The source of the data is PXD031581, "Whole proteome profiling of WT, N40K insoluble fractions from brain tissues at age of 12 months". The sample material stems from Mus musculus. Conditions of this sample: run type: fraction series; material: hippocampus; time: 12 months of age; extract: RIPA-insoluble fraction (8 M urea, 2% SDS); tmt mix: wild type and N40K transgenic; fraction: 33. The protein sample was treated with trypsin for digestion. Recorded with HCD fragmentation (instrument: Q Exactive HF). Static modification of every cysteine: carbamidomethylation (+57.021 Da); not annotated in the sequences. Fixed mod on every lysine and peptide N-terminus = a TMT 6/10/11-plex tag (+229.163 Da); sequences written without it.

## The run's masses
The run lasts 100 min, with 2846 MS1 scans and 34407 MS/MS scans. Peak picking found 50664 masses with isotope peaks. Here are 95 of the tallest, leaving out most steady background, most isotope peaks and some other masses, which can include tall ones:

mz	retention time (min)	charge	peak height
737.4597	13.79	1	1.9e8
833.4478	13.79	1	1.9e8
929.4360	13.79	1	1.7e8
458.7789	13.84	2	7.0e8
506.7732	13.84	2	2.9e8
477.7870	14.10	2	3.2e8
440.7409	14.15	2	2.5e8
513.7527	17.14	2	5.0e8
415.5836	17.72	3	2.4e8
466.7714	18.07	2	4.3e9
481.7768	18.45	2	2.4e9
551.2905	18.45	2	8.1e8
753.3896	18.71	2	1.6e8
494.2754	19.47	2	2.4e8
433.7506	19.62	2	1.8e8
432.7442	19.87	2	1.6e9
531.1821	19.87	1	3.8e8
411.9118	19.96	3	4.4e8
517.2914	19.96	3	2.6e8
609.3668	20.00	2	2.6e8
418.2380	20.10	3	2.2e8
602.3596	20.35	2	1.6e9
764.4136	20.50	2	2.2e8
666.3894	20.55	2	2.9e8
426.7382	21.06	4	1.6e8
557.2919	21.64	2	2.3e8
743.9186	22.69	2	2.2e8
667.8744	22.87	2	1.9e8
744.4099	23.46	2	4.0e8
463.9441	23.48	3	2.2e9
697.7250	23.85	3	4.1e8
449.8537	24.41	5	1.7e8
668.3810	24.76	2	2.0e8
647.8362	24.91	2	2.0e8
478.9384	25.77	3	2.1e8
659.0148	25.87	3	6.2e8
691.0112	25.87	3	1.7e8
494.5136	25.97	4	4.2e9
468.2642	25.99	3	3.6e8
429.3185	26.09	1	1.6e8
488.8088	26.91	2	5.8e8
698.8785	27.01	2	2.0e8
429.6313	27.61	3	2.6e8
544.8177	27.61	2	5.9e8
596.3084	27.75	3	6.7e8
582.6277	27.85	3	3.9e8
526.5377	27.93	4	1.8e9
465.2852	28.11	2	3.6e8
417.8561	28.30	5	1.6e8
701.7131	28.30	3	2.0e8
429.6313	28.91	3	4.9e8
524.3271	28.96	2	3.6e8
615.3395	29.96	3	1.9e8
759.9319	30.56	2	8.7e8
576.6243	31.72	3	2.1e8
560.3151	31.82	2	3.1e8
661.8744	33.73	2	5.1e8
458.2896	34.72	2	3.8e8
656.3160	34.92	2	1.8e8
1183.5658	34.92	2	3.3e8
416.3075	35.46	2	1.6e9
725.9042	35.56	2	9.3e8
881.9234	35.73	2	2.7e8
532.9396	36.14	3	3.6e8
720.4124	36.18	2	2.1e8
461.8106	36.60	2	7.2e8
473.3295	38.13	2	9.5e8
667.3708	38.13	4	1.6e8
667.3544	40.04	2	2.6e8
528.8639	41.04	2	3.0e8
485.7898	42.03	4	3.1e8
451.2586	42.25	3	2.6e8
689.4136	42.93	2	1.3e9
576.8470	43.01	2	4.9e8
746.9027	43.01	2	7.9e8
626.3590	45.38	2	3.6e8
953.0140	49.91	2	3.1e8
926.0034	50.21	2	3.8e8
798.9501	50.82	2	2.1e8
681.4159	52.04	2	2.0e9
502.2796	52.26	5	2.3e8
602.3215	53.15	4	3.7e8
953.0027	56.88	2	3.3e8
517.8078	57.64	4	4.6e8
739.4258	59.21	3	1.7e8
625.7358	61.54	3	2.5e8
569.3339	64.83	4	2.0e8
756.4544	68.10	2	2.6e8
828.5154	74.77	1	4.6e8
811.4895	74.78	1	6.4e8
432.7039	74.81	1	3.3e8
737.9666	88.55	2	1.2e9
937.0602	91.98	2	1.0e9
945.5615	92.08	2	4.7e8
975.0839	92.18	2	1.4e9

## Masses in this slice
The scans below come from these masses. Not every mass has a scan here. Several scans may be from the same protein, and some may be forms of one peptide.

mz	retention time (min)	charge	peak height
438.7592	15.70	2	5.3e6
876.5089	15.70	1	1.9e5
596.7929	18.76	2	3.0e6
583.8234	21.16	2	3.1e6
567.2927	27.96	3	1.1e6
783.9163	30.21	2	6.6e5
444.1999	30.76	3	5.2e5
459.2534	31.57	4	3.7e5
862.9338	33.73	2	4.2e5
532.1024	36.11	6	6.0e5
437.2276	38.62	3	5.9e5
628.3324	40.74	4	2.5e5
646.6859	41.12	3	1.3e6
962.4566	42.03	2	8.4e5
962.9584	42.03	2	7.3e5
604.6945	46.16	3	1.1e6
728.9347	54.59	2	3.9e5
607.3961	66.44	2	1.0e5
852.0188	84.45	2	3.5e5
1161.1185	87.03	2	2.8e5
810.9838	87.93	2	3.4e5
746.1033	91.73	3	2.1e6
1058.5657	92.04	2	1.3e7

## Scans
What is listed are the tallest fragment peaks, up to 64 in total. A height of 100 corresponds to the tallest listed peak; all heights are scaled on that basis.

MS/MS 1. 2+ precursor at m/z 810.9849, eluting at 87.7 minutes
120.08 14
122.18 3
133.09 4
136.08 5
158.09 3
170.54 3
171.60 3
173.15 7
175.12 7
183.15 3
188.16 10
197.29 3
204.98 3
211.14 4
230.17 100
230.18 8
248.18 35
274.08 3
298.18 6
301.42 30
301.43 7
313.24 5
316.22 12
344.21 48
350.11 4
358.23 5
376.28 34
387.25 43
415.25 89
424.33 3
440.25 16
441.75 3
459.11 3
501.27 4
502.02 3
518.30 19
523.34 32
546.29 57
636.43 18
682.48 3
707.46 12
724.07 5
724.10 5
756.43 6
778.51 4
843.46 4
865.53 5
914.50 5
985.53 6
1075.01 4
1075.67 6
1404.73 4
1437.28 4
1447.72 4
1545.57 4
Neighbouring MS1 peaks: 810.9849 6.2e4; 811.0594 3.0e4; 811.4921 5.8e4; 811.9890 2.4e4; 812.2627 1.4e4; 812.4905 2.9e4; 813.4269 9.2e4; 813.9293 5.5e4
Fragment annotation: y1 +K 376.28, y2 +F 523.34, y3 +I 636.43, y4 +A 707.46, y5 +A 778.51, y6 +S 865.53, y8 +PL 1075.67, b1 +N 344.21, b2 +A 415.25, b3 +M 546.29, b5 +PL 756.43, b6 +S 843.46, b7 +A 914.50, b8 +A 985.53, a1 316.22, a2 387.25, a3 518.30, int PL-CO 183.15, int PL 211.14, int PLS 298.18, int PLSAA 440.25, imm F 120.08, whole tag 230.17
Candidate: NAMPLSAAIFK (very high, 99%)

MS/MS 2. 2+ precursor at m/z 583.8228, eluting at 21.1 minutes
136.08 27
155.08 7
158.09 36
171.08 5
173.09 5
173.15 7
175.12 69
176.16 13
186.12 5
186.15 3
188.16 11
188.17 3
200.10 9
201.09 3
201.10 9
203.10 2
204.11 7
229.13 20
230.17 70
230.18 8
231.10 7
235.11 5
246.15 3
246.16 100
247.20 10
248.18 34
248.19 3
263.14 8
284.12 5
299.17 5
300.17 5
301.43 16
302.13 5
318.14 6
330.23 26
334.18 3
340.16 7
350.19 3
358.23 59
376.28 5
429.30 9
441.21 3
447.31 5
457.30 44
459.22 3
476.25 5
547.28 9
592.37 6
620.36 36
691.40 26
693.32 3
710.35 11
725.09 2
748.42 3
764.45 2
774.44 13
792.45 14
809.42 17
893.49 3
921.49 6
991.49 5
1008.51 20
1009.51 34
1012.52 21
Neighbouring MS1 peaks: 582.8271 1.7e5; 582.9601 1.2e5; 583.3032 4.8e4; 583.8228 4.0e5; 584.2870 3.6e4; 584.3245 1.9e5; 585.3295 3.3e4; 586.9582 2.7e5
Fragment annotation: y1 +R 175.12, y2 +A 246.16, y4 +TE 476.25, y5 +A 547.28, y6 +Y 710.35, y7 +V 809.42, b1 +Q 358.23, b2 +V 457.30, b3 +Y 620.36, b4 +A 691.40, b5 +T 792.45, b6 +E 921.49, y1-NH3 158.09, y2-NH3 229.13, y4-NH3 459.22, y6-NH3 693.32, b5-H2O 774.44, a1 330.23, a2 429.30, a3 592.37, a5 764.45, a6 893.49, int AT-H2O 155.08, int AT 173.09, int EA 201.09, int TE-CO 203.10, int TE 231.10, int YA 235.11, int VY 263.14, int ATE-H2O 284.12, int ATE 302.13, int VYA 334.18, imm Y 136.08, whole tag 230.17
Candidate: QVYATEAR (very high, 99%)

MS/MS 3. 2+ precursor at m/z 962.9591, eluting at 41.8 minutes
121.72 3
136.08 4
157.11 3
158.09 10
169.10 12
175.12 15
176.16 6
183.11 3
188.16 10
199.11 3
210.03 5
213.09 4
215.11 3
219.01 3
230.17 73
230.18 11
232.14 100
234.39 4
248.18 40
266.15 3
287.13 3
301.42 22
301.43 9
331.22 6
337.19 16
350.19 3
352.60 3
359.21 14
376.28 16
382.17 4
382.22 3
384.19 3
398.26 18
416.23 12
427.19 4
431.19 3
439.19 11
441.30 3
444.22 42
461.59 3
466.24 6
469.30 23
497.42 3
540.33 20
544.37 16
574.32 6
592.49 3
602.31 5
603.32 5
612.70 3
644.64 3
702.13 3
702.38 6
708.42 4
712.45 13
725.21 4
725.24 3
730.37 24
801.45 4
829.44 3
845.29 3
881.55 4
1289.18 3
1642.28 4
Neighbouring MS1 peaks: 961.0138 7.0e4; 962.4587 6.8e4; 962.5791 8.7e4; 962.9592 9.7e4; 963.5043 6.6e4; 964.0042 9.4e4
Fragment annotation: y1 +R 175.12, y2 +G 232.14, y4 +PD 444.22, b1 +E 359.21, b2 +G 416.23, b3 +W 602.31, b4 +Q 730.37, b5 +V 829.44, y1-H2O 157.11, y1-NH3 158.09, y2-NH3 215.11, y4-NH3 427.19, a1 331.22, a3 574.32, a4 702.38, a5 801.45, int SAQ 287.13, imm Y 136.08, whole tag 230.17, b3 13C 603.32
Candidate: EGWQVYSSAQDPDGR at M+1 (very high, 99%)

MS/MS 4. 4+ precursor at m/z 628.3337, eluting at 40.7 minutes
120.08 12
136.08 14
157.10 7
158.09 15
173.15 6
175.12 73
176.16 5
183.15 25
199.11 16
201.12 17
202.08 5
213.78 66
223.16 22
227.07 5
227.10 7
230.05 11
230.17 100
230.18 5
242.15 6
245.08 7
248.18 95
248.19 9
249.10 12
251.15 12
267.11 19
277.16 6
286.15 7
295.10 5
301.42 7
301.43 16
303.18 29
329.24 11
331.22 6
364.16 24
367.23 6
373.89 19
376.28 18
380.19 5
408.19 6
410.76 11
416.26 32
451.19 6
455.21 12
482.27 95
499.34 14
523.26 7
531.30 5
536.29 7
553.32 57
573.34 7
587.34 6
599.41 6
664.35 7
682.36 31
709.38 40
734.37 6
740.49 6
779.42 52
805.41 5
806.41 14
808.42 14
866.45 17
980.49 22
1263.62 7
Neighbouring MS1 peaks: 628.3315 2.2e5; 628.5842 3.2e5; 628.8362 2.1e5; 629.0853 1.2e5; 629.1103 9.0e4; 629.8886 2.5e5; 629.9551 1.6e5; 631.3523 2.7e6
Fragment annotation: y1 +R 175.12, y2 +Q 303.18, y3 +I 416.26, y4 +H 553.32, y4++ 277.16, y5 +E 682.36, y6 +P 779.42, y7 +S 866.45, y8 +N 980.49, b1 +T 331.22, b4++ +CKD 482.27, b6++ +PI 587.34, b8++ +ED 709.38, y1-NH3 158.09, y2-NH3 286.15, y4-NH3 536.29, y5-H2O 664.35, int PE-CO 199.11, int NS 202.08, int HI-CO 223.16, int ED-H2O 227.07, int PE 227.10, int IQ 242.15, int ED 245.08, int EH-H2O 249.10, int HI 251.15, int EH 267.11, int PEH 364.16, int EHI 380.19, int SPEH 451.19, int DPIE 455.21, whole tag 230.17
Candidate: TCKDPIEDINSPEHIQR (very high, 99%)

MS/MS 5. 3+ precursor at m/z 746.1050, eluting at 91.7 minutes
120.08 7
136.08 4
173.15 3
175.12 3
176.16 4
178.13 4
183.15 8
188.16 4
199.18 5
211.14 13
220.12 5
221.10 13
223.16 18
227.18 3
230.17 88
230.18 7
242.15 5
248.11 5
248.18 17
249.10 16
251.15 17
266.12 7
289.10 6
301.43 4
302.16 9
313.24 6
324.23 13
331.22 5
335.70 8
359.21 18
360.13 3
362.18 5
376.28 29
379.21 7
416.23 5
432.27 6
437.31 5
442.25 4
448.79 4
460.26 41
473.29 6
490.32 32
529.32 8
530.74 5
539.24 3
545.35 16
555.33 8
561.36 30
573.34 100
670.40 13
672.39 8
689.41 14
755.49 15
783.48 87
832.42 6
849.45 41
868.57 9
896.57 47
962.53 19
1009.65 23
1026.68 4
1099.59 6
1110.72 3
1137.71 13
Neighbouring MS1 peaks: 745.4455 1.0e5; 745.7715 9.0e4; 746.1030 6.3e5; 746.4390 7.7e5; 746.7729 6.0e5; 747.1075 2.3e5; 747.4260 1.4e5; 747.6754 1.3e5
Fragment annotation: y1 +K 376.28, y2 +N 490.32, y3 +A 561.36, y4 +Q 689.41, y5 +C 849.45, y6 +L 962.53, y7 +H 1099.59, b1 +E 359.21, b2 +T 460.26, b3 +L 573.34, b4 +P 670.40, b5 +L 783.48, b6 +L 896.57, b7 +L 1009.65, b8 +Q 1137.71, y2-NH3 473.29, y4-NH3 672.39, y5-NH3 832.42, b2-H2O 442.25, b3-H2O 555.33, a1 331.22, a2 432.27, a3 545.35, a5 755.49, a6 868.57, int LP-CO 183.15, int LL-CO 199.18, int LP 211.14, int HL-CO 223.16, int LL 227.18, int LQ 242.15, int HL 251.15, int QH 266.12, int CQ 289.10, int LPL 324.23, int CQA 360.13, int LQH 379.21, int LPLL 437.31, int QHLC 539.24, whole tag 230.17
Candidate: ETLPLLLQHLCQANK (very high, 99%)

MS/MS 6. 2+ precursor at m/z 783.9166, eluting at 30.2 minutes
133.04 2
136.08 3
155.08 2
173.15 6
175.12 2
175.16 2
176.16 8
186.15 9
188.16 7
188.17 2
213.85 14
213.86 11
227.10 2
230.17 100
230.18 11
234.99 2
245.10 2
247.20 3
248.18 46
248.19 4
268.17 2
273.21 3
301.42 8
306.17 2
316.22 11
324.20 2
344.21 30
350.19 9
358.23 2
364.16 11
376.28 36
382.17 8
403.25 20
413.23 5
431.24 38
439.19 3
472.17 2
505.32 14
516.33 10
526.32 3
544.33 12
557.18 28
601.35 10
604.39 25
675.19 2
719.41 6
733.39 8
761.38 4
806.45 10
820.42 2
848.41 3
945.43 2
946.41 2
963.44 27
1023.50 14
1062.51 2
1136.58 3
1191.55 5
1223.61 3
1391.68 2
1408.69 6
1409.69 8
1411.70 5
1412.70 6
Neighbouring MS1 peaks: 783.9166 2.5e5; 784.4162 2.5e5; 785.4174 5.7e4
Fragment annotation: y1 +K 376.28, y2 +E 505.32, y3 +V 604.39, y4 +D 719.41, y5 +S 806.45, y7 +GC 1023.50, y8 +I 1136.58, y9 +S 1223.61, b1 +N 344.21, b2 +S 431.24, b3 +I 544.33, b4 +G 601.35, b5 +C 761.38, b6 +S 848.41, b7 +D 963.44, b8 +V 1062.51, b9 +E 1191.55, b2-H2O 413.23, b3-H2O 526.32, b7-H2O 945.43, b7-NH3 946.41, a1 316.22, a2 403.25, a3 516.33, a5 733.39, a6 820.42, imm C(cam) 133.04, whole tag 230.17
Candidate: NSIGCSDVEK (very high, 99%)

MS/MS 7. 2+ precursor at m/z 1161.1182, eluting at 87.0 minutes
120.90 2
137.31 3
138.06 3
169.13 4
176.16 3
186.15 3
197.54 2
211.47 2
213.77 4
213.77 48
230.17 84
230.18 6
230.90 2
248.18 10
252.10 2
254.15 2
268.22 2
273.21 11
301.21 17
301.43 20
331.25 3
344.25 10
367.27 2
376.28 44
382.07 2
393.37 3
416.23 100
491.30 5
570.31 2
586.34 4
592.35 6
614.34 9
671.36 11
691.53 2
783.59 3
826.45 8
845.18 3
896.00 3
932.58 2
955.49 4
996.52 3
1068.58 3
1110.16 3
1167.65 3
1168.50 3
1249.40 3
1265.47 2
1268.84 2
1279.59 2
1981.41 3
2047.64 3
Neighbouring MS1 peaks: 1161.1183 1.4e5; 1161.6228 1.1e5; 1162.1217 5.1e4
Fragment annotation: y1 +K 376.28, y2 +D 491.30, y3 +T 592.35, y5 +SF 826.45, y6 +E 955.49, y7 +I 1068.58, y8 +V 1167.65, b1 +A 301.21, b2 +D 416.23, b4 +PT 614.34, b5 +G 671.36, b8 +PVE 996.52, a1 273.21, a4 586.34, int GPV 254.15, whole tag 230.17
Candidate: ADPTGPVEGTVIESFTDK (very high, 99%)

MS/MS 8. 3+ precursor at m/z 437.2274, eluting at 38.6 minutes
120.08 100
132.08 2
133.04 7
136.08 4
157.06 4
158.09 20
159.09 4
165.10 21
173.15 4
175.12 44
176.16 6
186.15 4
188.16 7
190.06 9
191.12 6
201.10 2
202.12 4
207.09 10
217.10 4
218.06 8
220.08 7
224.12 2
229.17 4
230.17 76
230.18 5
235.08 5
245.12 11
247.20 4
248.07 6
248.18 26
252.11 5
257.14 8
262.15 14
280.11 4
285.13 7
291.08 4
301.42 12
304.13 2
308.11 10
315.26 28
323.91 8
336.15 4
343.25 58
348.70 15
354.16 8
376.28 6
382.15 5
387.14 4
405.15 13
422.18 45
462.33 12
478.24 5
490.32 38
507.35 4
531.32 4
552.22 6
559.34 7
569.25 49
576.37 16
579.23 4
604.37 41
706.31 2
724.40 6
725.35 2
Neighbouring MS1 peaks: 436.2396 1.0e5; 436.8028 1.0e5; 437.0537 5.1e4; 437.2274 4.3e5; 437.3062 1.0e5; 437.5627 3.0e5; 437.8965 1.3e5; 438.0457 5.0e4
Fragment annotation: y1 +R 175.12, y2 +S 262.15, y3 +C 422.18, y4 +F 569.25, y5 +H 706.31, b1 +L 343.25, b2 +F 490.32, b3 +N 604.37, y1-NH3 158.09, y2-NH3 245.12, y3-NH3 405.15, y4-NH3 552.22, b4-NH3 724.40, a1 315.26, a2 462.33, a3 576.37, int CS-CO 220.08, int CS 248.07, int NH 252.11, int HF-CO 257.14, int FC-CO 280.11, int HF 285.13, int FC 308.11, imm F 120.08, imm C(cam) 133.04, whole tag 230.17
Candidate: LFNHFCSR (very high, 99%)

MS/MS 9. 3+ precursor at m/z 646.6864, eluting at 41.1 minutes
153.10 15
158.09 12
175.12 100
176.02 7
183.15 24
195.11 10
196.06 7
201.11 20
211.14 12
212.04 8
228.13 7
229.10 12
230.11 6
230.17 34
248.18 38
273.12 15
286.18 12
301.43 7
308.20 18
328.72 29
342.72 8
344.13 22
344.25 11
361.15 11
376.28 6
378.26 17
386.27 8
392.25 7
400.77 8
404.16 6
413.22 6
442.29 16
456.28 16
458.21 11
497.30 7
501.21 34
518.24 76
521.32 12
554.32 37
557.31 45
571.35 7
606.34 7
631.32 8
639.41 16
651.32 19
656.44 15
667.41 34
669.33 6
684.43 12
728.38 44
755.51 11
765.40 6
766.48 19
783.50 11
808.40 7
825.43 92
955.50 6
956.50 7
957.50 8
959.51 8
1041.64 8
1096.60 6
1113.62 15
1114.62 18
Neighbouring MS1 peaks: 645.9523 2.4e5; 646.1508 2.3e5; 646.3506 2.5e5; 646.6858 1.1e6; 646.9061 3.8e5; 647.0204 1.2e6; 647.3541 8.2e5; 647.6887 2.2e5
Fragment annotation: y1 +R 175.12, y4 +PMD 518.24, y5 +I 631.32, y6 +P 728.38, y7 +P 825.43, y7++ 413.22, b1 +R 386.27, b3 +QG 571.35, b3++ 286.18, b4 +I 684.43, b4++ 342.72, b5 +V 783.50, b5++ 392.25, b6++ +Q 456.28, b8 +SD 1113.62, b8++ 557.31, y1-NH3 158.09, y2-NH3 273.12, y3-NH3 404.16, y4-NH3 501.21, y7-NH3 808.40, b2-NH3 497.30, b3-NH3 554.32, b4-NH3 667.41, b5-NH3 766.48, b8-NH3 1096.60, a4 656.44, a5 755.51, int PI-CO 183.15, int PP 195.11, int PM-CO 201.11, int PI 211.14, int VQ 228.13, int PM 229.10, int PPI 308.20, int PMD 344.13, int PPIPMD 651.32, whole tag 230.17, b8 13C 1114.62
Candidate: RQGIVQSDPPIPMDR (very high, 99%)

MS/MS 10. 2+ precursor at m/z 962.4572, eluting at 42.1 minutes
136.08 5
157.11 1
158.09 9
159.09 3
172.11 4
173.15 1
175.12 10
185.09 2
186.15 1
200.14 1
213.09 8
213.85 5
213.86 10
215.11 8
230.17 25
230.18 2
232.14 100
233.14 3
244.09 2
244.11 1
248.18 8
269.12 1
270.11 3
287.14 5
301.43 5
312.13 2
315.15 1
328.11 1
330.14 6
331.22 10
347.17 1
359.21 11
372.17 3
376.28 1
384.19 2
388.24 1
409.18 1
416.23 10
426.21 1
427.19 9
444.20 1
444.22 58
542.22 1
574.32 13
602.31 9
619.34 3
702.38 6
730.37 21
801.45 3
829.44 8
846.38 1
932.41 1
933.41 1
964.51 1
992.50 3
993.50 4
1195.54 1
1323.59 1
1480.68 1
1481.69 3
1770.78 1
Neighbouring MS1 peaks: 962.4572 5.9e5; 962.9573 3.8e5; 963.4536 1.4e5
Fragment annotation: y1 +R 175.12, y2 +G 232.14, y3 +D 347.17, y4 +P 444.22, y9 932.41, b1 +E 359.21, b2 +G 416.23, b3 +W 602.31, b4 +Q 730.37, b5 +V 829.44, b6 +Y 992.50, b11 1480.68, y1-H2O 157.11, y1-NH3 158.09, y2-NH3 215.11, y3-NH3 330.14, y4-H2O 426.21, y4-NH3 427.19, y5-NH3 542.22, a1 331.22, a2 388.24, a3 574.32, a4 702.38, a5 801.45, a6 964.51, int DP-CO 185.09, int DP 213.09, int QD 244.09, int GW 244.11, int SAQ-H2O 269.12, int PDG 270.11, int SAQ 287.14, int WQ 315.15, int DPD 328.11, int GWQ 372.17, imm Y 136.08, imm W 159.09, whole tag 230.17, y9 13C 933.41
Candidate: EGWQVYSSAQDPDGR (very high, 99%)

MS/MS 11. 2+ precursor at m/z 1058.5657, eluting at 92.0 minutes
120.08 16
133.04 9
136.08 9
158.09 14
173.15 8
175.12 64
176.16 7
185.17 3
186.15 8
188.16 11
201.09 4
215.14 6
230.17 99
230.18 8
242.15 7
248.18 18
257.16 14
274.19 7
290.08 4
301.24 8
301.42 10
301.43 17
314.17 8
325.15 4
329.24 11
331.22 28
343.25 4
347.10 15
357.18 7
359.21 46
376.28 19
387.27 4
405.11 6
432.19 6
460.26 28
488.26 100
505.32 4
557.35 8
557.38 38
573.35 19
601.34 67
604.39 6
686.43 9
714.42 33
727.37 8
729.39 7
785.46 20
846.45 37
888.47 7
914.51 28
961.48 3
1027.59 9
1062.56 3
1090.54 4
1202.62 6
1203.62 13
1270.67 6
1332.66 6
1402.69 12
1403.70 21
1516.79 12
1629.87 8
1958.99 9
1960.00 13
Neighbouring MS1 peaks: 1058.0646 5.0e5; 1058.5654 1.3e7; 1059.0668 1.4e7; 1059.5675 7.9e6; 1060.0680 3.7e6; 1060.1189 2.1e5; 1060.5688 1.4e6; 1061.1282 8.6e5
Fragment annotation: y1 +R 175.12, y2 +V 274.19, y3 +I 387.27, y5 +GL 557.38, y7 +CE 846.45, y8 +D 961.48, y10 +LQ 1202.62, y12 +AE 1402.69, b1 +E 359.21, b2 +E 488.26, b3 +L 601.34, b4 +I 714.42, b5 +A 785.46, b6 +E 914.51, b7 +L 1027.59, b9 +QD 1270.67, y1-NH3 158.09, y2-NH3 257.16, a1 331.22, a2 460.26, a3 573.35, a4 686.43, int AE 201.09, int LQ 242.15, int CE 290.08, int IAE 314.17, int CEG 347.10, int LQD 357.18, int DCE 405.11, imm C(cam) 133.04, whole tag 230.17
Candidate: EELIAELQDCEGLIVR (very high, 99%)

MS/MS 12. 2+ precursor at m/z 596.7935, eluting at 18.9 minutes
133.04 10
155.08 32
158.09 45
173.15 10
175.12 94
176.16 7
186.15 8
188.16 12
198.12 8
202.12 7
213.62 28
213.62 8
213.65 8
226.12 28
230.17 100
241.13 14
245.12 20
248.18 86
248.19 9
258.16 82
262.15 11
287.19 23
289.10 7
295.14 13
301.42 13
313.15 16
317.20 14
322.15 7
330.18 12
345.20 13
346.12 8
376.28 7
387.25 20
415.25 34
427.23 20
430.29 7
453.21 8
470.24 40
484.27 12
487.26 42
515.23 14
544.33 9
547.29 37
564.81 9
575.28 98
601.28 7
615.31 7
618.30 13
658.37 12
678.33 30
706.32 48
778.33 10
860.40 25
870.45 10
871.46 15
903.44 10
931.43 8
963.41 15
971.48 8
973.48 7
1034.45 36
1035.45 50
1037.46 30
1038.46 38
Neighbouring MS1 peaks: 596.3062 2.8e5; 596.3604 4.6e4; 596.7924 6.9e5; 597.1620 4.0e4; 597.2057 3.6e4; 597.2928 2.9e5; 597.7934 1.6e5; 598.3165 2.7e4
Fragment annotation: y1 +R 175.12, y2 +S 262.15, y5 +PGA 487.26, y6 +M 618.30, y7 +C 778.33, b1 +G 287.19, b2 +Q 415.25, b3 +C 575.28, b4 +M 706.32, b6 +PG 860.40, b7 +A 931.43, y1-NH3 158.09, y2-NH3 245.12, y5-NH3 470.24, y6-NH3 601.28, a2 387.25, a3 547.29, a4 678.33, a7 903.44, int PGA 226.12, int PGAS 313.15, imm C(cam) 133.04, whole tag 230.17
Candidate: GQCMPGASR (very high, 99%)

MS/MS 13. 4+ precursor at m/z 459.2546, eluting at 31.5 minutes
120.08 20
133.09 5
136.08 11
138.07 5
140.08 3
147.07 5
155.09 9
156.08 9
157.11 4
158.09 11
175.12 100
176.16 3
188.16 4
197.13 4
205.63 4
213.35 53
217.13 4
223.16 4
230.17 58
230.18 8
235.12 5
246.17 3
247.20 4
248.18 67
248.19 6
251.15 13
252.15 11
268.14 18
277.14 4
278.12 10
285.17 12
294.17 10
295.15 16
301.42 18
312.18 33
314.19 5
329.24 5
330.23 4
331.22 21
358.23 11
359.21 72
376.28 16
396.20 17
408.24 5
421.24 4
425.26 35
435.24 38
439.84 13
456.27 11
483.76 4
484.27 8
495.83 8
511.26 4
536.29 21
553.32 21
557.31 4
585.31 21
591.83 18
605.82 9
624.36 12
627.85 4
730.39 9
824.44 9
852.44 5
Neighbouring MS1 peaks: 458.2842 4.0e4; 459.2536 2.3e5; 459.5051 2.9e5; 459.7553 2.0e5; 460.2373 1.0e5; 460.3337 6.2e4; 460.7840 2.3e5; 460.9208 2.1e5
Fragment annotation: y1 +R 175.12, y2 +H 312.18, y3 +L 425.26, y4 +Q 553.32, y5 +A 624.36, b1 +E 359.21, b2 +P 456.27, b3 +E 585.31, b5++ +QR 435.24, b6++ +P 483.76, b8++ +PF 605.82, y1-H2O 157.11, y1-NH3 158.09, y2-H2O 294.17, y2-NH3 295.15, y3-NH3 408.24, y4-NH3 536.29, b5-NH3 852.44, a1 331.22, a3 557.31, int LH-CO 223.16, int LH 251.15, int QR 285.17, int PEQR 511.26, imm F 120.08, whole tag 230.17
Candidate: EPEQRPPFAQLHR (very high, 99%)

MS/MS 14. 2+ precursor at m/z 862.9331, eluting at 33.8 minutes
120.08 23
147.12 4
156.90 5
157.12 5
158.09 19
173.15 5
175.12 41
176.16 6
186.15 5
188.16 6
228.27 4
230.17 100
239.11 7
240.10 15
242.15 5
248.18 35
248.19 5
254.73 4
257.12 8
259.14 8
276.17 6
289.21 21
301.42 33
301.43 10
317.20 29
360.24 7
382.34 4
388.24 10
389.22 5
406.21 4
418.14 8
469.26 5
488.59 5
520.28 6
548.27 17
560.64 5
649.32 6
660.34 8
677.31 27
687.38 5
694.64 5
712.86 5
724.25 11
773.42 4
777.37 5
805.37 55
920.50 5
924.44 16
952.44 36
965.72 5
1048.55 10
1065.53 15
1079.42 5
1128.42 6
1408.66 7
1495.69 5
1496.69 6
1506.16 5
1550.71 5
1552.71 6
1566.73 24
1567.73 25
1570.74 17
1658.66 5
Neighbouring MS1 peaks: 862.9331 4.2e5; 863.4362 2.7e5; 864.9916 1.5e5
Fragment annotation: y1 +R 175.12, y2 +T 276.17, y5 +QQQ 660.34, y6 +I 773.42, y7 +F 920.50, y8 +Q 1048.55, y11 +ACE 1408.66, b1 +S 317.20, b2 +A 388.24, b3 +C 548.27, b4 +E 677.31, b5 +Q 805.37, b6 +F 952.44, b7 +I 1065.53, y1-NH3 158.09, y2-NH3 259.14, a1 289.21, a2 360.24, a3 520.28, a4 649.32, a5 777.37, a6 924.44, int IQ 242.15, int QQ 257.12, int QFI 389.22, int CEQ 418.14, imm F 120.08, whole tag 230.17
Candidate: SACEQFIQQQTR (very high, 99%)

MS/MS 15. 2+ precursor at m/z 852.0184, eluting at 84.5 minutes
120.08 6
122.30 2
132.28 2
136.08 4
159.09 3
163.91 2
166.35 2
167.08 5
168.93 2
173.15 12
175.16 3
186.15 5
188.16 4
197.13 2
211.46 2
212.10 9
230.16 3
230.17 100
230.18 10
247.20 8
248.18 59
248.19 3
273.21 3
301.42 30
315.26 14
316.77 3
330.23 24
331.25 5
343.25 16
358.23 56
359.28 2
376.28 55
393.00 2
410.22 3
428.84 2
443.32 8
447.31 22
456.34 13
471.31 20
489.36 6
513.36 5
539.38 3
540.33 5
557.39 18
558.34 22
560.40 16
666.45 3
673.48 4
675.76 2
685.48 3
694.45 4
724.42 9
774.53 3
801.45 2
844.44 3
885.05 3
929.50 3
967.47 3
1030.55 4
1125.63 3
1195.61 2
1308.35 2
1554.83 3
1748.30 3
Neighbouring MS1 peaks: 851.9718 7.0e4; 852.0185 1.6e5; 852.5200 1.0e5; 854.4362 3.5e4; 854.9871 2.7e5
Fragment annotation: y1 +K 376.28, y2 +A 447.31, y3 +L 560.40, y4 +L 673.48, y5 +T 774.53, b1 +Q 358.23, b2 +I 471.31, b3 +S 558.34, b5 +WG 801.45, b6 +Q 929.50, b7 +T 1030.55, b3-H2O 540.33, b8-H2O 1125.63, a1 330.23, a2 443.32, imm W 159.09, whole tag 230.17
Candidate: QISWGQTLLAK (very high, 99%)

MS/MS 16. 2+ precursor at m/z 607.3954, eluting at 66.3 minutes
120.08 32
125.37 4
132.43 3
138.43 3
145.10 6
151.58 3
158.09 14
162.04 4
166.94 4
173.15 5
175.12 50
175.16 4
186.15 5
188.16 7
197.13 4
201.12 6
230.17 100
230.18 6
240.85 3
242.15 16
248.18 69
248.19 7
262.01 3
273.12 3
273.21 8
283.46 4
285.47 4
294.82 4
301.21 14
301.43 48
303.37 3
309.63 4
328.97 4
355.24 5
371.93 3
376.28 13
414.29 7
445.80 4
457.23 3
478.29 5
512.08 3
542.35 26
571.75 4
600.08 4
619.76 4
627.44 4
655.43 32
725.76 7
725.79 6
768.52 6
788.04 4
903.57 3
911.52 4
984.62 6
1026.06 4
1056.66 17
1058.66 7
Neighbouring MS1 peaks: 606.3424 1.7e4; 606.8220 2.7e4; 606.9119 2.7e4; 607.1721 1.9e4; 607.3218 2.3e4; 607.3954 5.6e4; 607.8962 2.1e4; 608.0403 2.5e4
Fragment annotation: y1 +R 175.12, b1 +A 301.21, b2 +L 414.29, b3 +Q 542.35, b4 +L 655.43, b5 +I 768.52, y1-NH3 158.09, a1 273.21, a4 627.44, int LQL 355.24, whole tag 230.17
Candidate: ALQLIVTAR (very high, 98%)

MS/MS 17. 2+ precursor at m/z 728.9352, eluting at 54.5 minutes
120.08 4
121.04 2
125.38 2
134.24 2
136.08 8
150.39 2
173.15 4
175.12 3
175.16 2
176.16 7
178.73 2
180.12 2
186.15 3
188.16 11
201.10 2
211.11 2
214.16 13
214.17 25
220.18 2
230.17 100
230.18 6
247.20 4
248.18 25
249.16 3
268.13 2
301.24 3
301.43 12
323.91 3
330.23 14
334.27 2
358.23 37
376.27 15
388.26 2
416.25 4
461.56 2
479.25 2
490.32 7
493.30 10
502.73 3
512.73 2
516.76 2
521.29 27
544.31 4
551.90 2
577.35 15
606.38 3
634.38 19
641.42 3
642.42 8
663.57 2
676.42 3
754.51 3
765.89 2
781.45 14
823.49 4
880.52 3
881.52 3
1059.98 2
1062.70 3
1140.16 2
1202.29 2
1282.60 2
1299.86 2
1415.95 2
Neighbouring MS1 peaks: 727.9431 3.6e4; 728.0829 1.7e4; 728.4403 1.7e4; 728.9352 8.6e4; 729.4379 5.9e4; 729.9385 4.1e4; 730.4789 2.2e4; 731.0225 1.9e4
Fragment annotation: y1 +K 376.27, y2 +N 490.32, y3 +S 577.35, y4 +V 676.42, y5 +F 823.49, b1 +Q 358.23, b2 +Y 521.29, b3 +L 634.38, b4 +F 781.45, b5 +V 880.52, a1 330.23, a2 493.30, a3 606.38, imm F 120.08, imm Y 136.08, whole tag 230.17, b5 13C 881.52
Candidate: QYLFVSNK (very high, 99%)

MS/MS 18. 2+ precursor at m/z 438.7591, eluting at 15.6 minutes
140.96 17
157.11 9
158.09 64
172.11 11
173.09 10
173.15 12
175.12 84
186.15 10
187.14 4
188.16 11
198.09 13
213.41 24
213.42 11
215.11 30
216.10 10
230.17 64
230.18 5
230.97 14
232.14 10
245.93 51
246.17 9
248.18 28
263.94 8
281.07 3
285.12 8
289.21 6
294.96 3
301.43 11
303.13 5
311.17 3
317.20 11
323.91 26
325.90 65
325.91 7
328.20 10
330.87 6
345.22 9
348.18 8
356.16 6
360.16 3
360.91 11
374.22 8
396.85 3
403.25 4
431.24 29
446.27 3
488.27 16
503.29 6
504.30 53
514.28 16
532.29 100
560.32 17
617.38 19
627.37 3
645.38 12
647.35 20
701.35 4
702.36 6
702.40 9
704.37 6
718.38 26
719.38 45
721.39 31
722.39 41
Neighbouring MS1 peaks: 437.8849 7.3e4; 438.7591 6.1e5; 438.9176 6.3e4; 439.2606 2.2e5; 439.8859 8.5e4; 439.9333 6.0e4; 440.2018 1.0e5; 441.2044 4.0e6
Fragment annotation: y1 +R 175.12, y2 +G 232.14, y3 +L 345.22, y4 +T 446.27, y5 +G 503.29, y6 +G 560.32, b1 +S 317.20, b2 +G 374.22, b3 +G 431.24, b4 +T 532.29, b5 +L 645.38, b6 +G 702.40, y1-H2O 157.11, y1-NH3 158.09, y2-NH3 215.11, y3-NH3 328.20, b4-H2O 514.28, b5-H2O 627.37, a1 289.21, a3 403.25, a4 504.30, a5 617.38, int GGT-H2O 198.09, int GGT 216.10, whole tag 230.17
Candidate: SGGTLGR (very high, 99%)

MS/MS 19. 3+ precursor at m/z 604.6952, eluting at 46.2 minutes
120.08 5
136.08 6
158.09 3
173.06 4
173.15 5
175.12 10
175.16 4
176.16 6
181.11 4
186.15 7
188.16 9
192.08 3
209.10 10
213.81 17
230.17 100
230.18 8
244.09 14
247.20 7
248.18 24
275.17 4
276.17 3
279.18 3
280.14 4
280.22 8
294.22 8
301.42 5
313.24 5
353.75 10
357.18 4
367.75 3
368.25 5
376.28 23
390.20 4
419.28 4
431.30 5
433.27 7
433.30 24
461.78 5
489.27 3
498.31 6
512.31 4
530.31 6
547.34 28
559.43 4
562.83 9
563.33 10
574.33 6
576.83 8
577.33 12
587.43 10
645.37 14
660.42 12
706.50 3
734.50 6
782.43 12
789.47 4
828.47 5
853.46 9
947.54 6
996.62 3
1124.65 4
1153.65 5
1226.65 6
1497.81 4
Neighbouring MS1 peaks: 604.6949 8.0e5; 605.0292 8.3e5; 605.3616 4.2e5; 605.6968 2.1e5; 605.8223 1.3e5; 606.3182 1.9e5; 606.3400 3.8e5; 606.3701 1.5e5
Fragment annotation: y1 +K 376.28, y2 +G 433.30, y3 +N 547.34, y4 +L 660.42, y5 +E 789.47, y7 +GT 947.54, b1 +K 587.43, b1++ 294.22, b2 +F 734.50, b2++ 367.75, b3++ +M 433.27, b4++ +G 461.78, b5++ +T 512.31, b6++ +E 576.83, y3-NH3 530.31, a1 559.43, a2 706.50, int ELN 357.18, imm F 120.08, whole tag 230.17
Candidate: KFMGTELNGK (very high, 99%)

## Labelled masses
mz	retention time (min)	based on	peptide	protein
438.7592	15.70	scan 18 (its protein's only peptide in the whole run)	SGGTLGR	Snph (rests on one peptide)
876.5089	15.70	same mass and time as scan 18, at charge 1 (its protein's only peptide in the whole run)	SGGTLGR	Snph (rests on one peptide)
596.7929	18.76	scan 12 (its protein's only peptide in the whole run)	GQCMPGASR	Akap8l (rests on one peptide)
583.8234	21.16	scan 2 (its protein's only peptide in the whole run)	QVYATEAR	Megf6 (rests on one peptide)
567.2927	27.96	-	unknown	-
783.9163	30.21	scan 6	NSIGCSDVEK	Paxbp1
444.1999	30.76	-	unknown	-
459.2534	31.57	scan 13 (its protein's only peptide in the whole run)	EPEQRPPFAQLHR	Ddr1 (rests on one peptide)
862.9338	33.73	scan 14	SACEQFIQQQTR	Cog3
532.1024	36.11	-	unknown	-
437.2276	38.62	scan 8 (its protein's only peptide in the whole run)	LFNHFCSR	Smyd5 (rests on one peptide)
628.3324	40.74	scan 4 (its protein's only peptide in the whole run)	TCKDPIEDINSPEHIQR	Gabbr2 (rests on one peptide)
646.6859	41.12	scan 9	RQGIVQSDPPIPMDR	Gga3
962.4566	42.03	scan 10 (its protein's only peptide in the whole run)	EGWQVYSSAQDPDGR	Olfm3 (rests on one peptide)
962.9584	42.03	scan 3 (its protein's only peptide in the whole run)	EGWQVYSSAQDPDGR at M+1	Olfm3 (rests on one peptide)
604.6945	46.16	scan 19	KFMGTELNGK	Phgdh
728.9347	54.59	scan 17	QYLFVSNK	Cog3
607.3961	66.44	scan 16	ALQLIVTAR	Ints4
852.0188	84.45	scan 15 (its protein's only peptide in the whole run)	QISWGQTLLAK	Cdk5rap2 (rests on one peptide)
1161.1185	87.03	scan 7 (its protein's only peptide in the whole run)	ADPTGPVEGTVIESFTDK	Mtif2 (rests on one peptide)
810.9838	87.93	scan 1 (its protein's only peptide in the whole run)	NAMPLSAAIFK	Ryr3 (rests on one peptide)
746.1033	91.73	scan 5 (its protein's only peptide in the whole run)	ETLPLLLQHLCQANK	Mms19 (rests on one peptide)
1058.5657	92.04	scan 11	EELIAELQDCEGLIVR	Phgdh

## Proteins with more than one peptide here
- Scans 11 and 19: 2 peptides of D-3-phosphoglycerate dehydrogenase (Phgdh, Q61753). These scans cover residues 39-54 and 137-146 of its 533 residues.
- Scans 14 and 17: 2 peptides of Conserved oligomeric Golgi complex subunit 3 (Cog3, Q8CI04). These scans cover residues 153-160 and 687-698 of its 820 residues.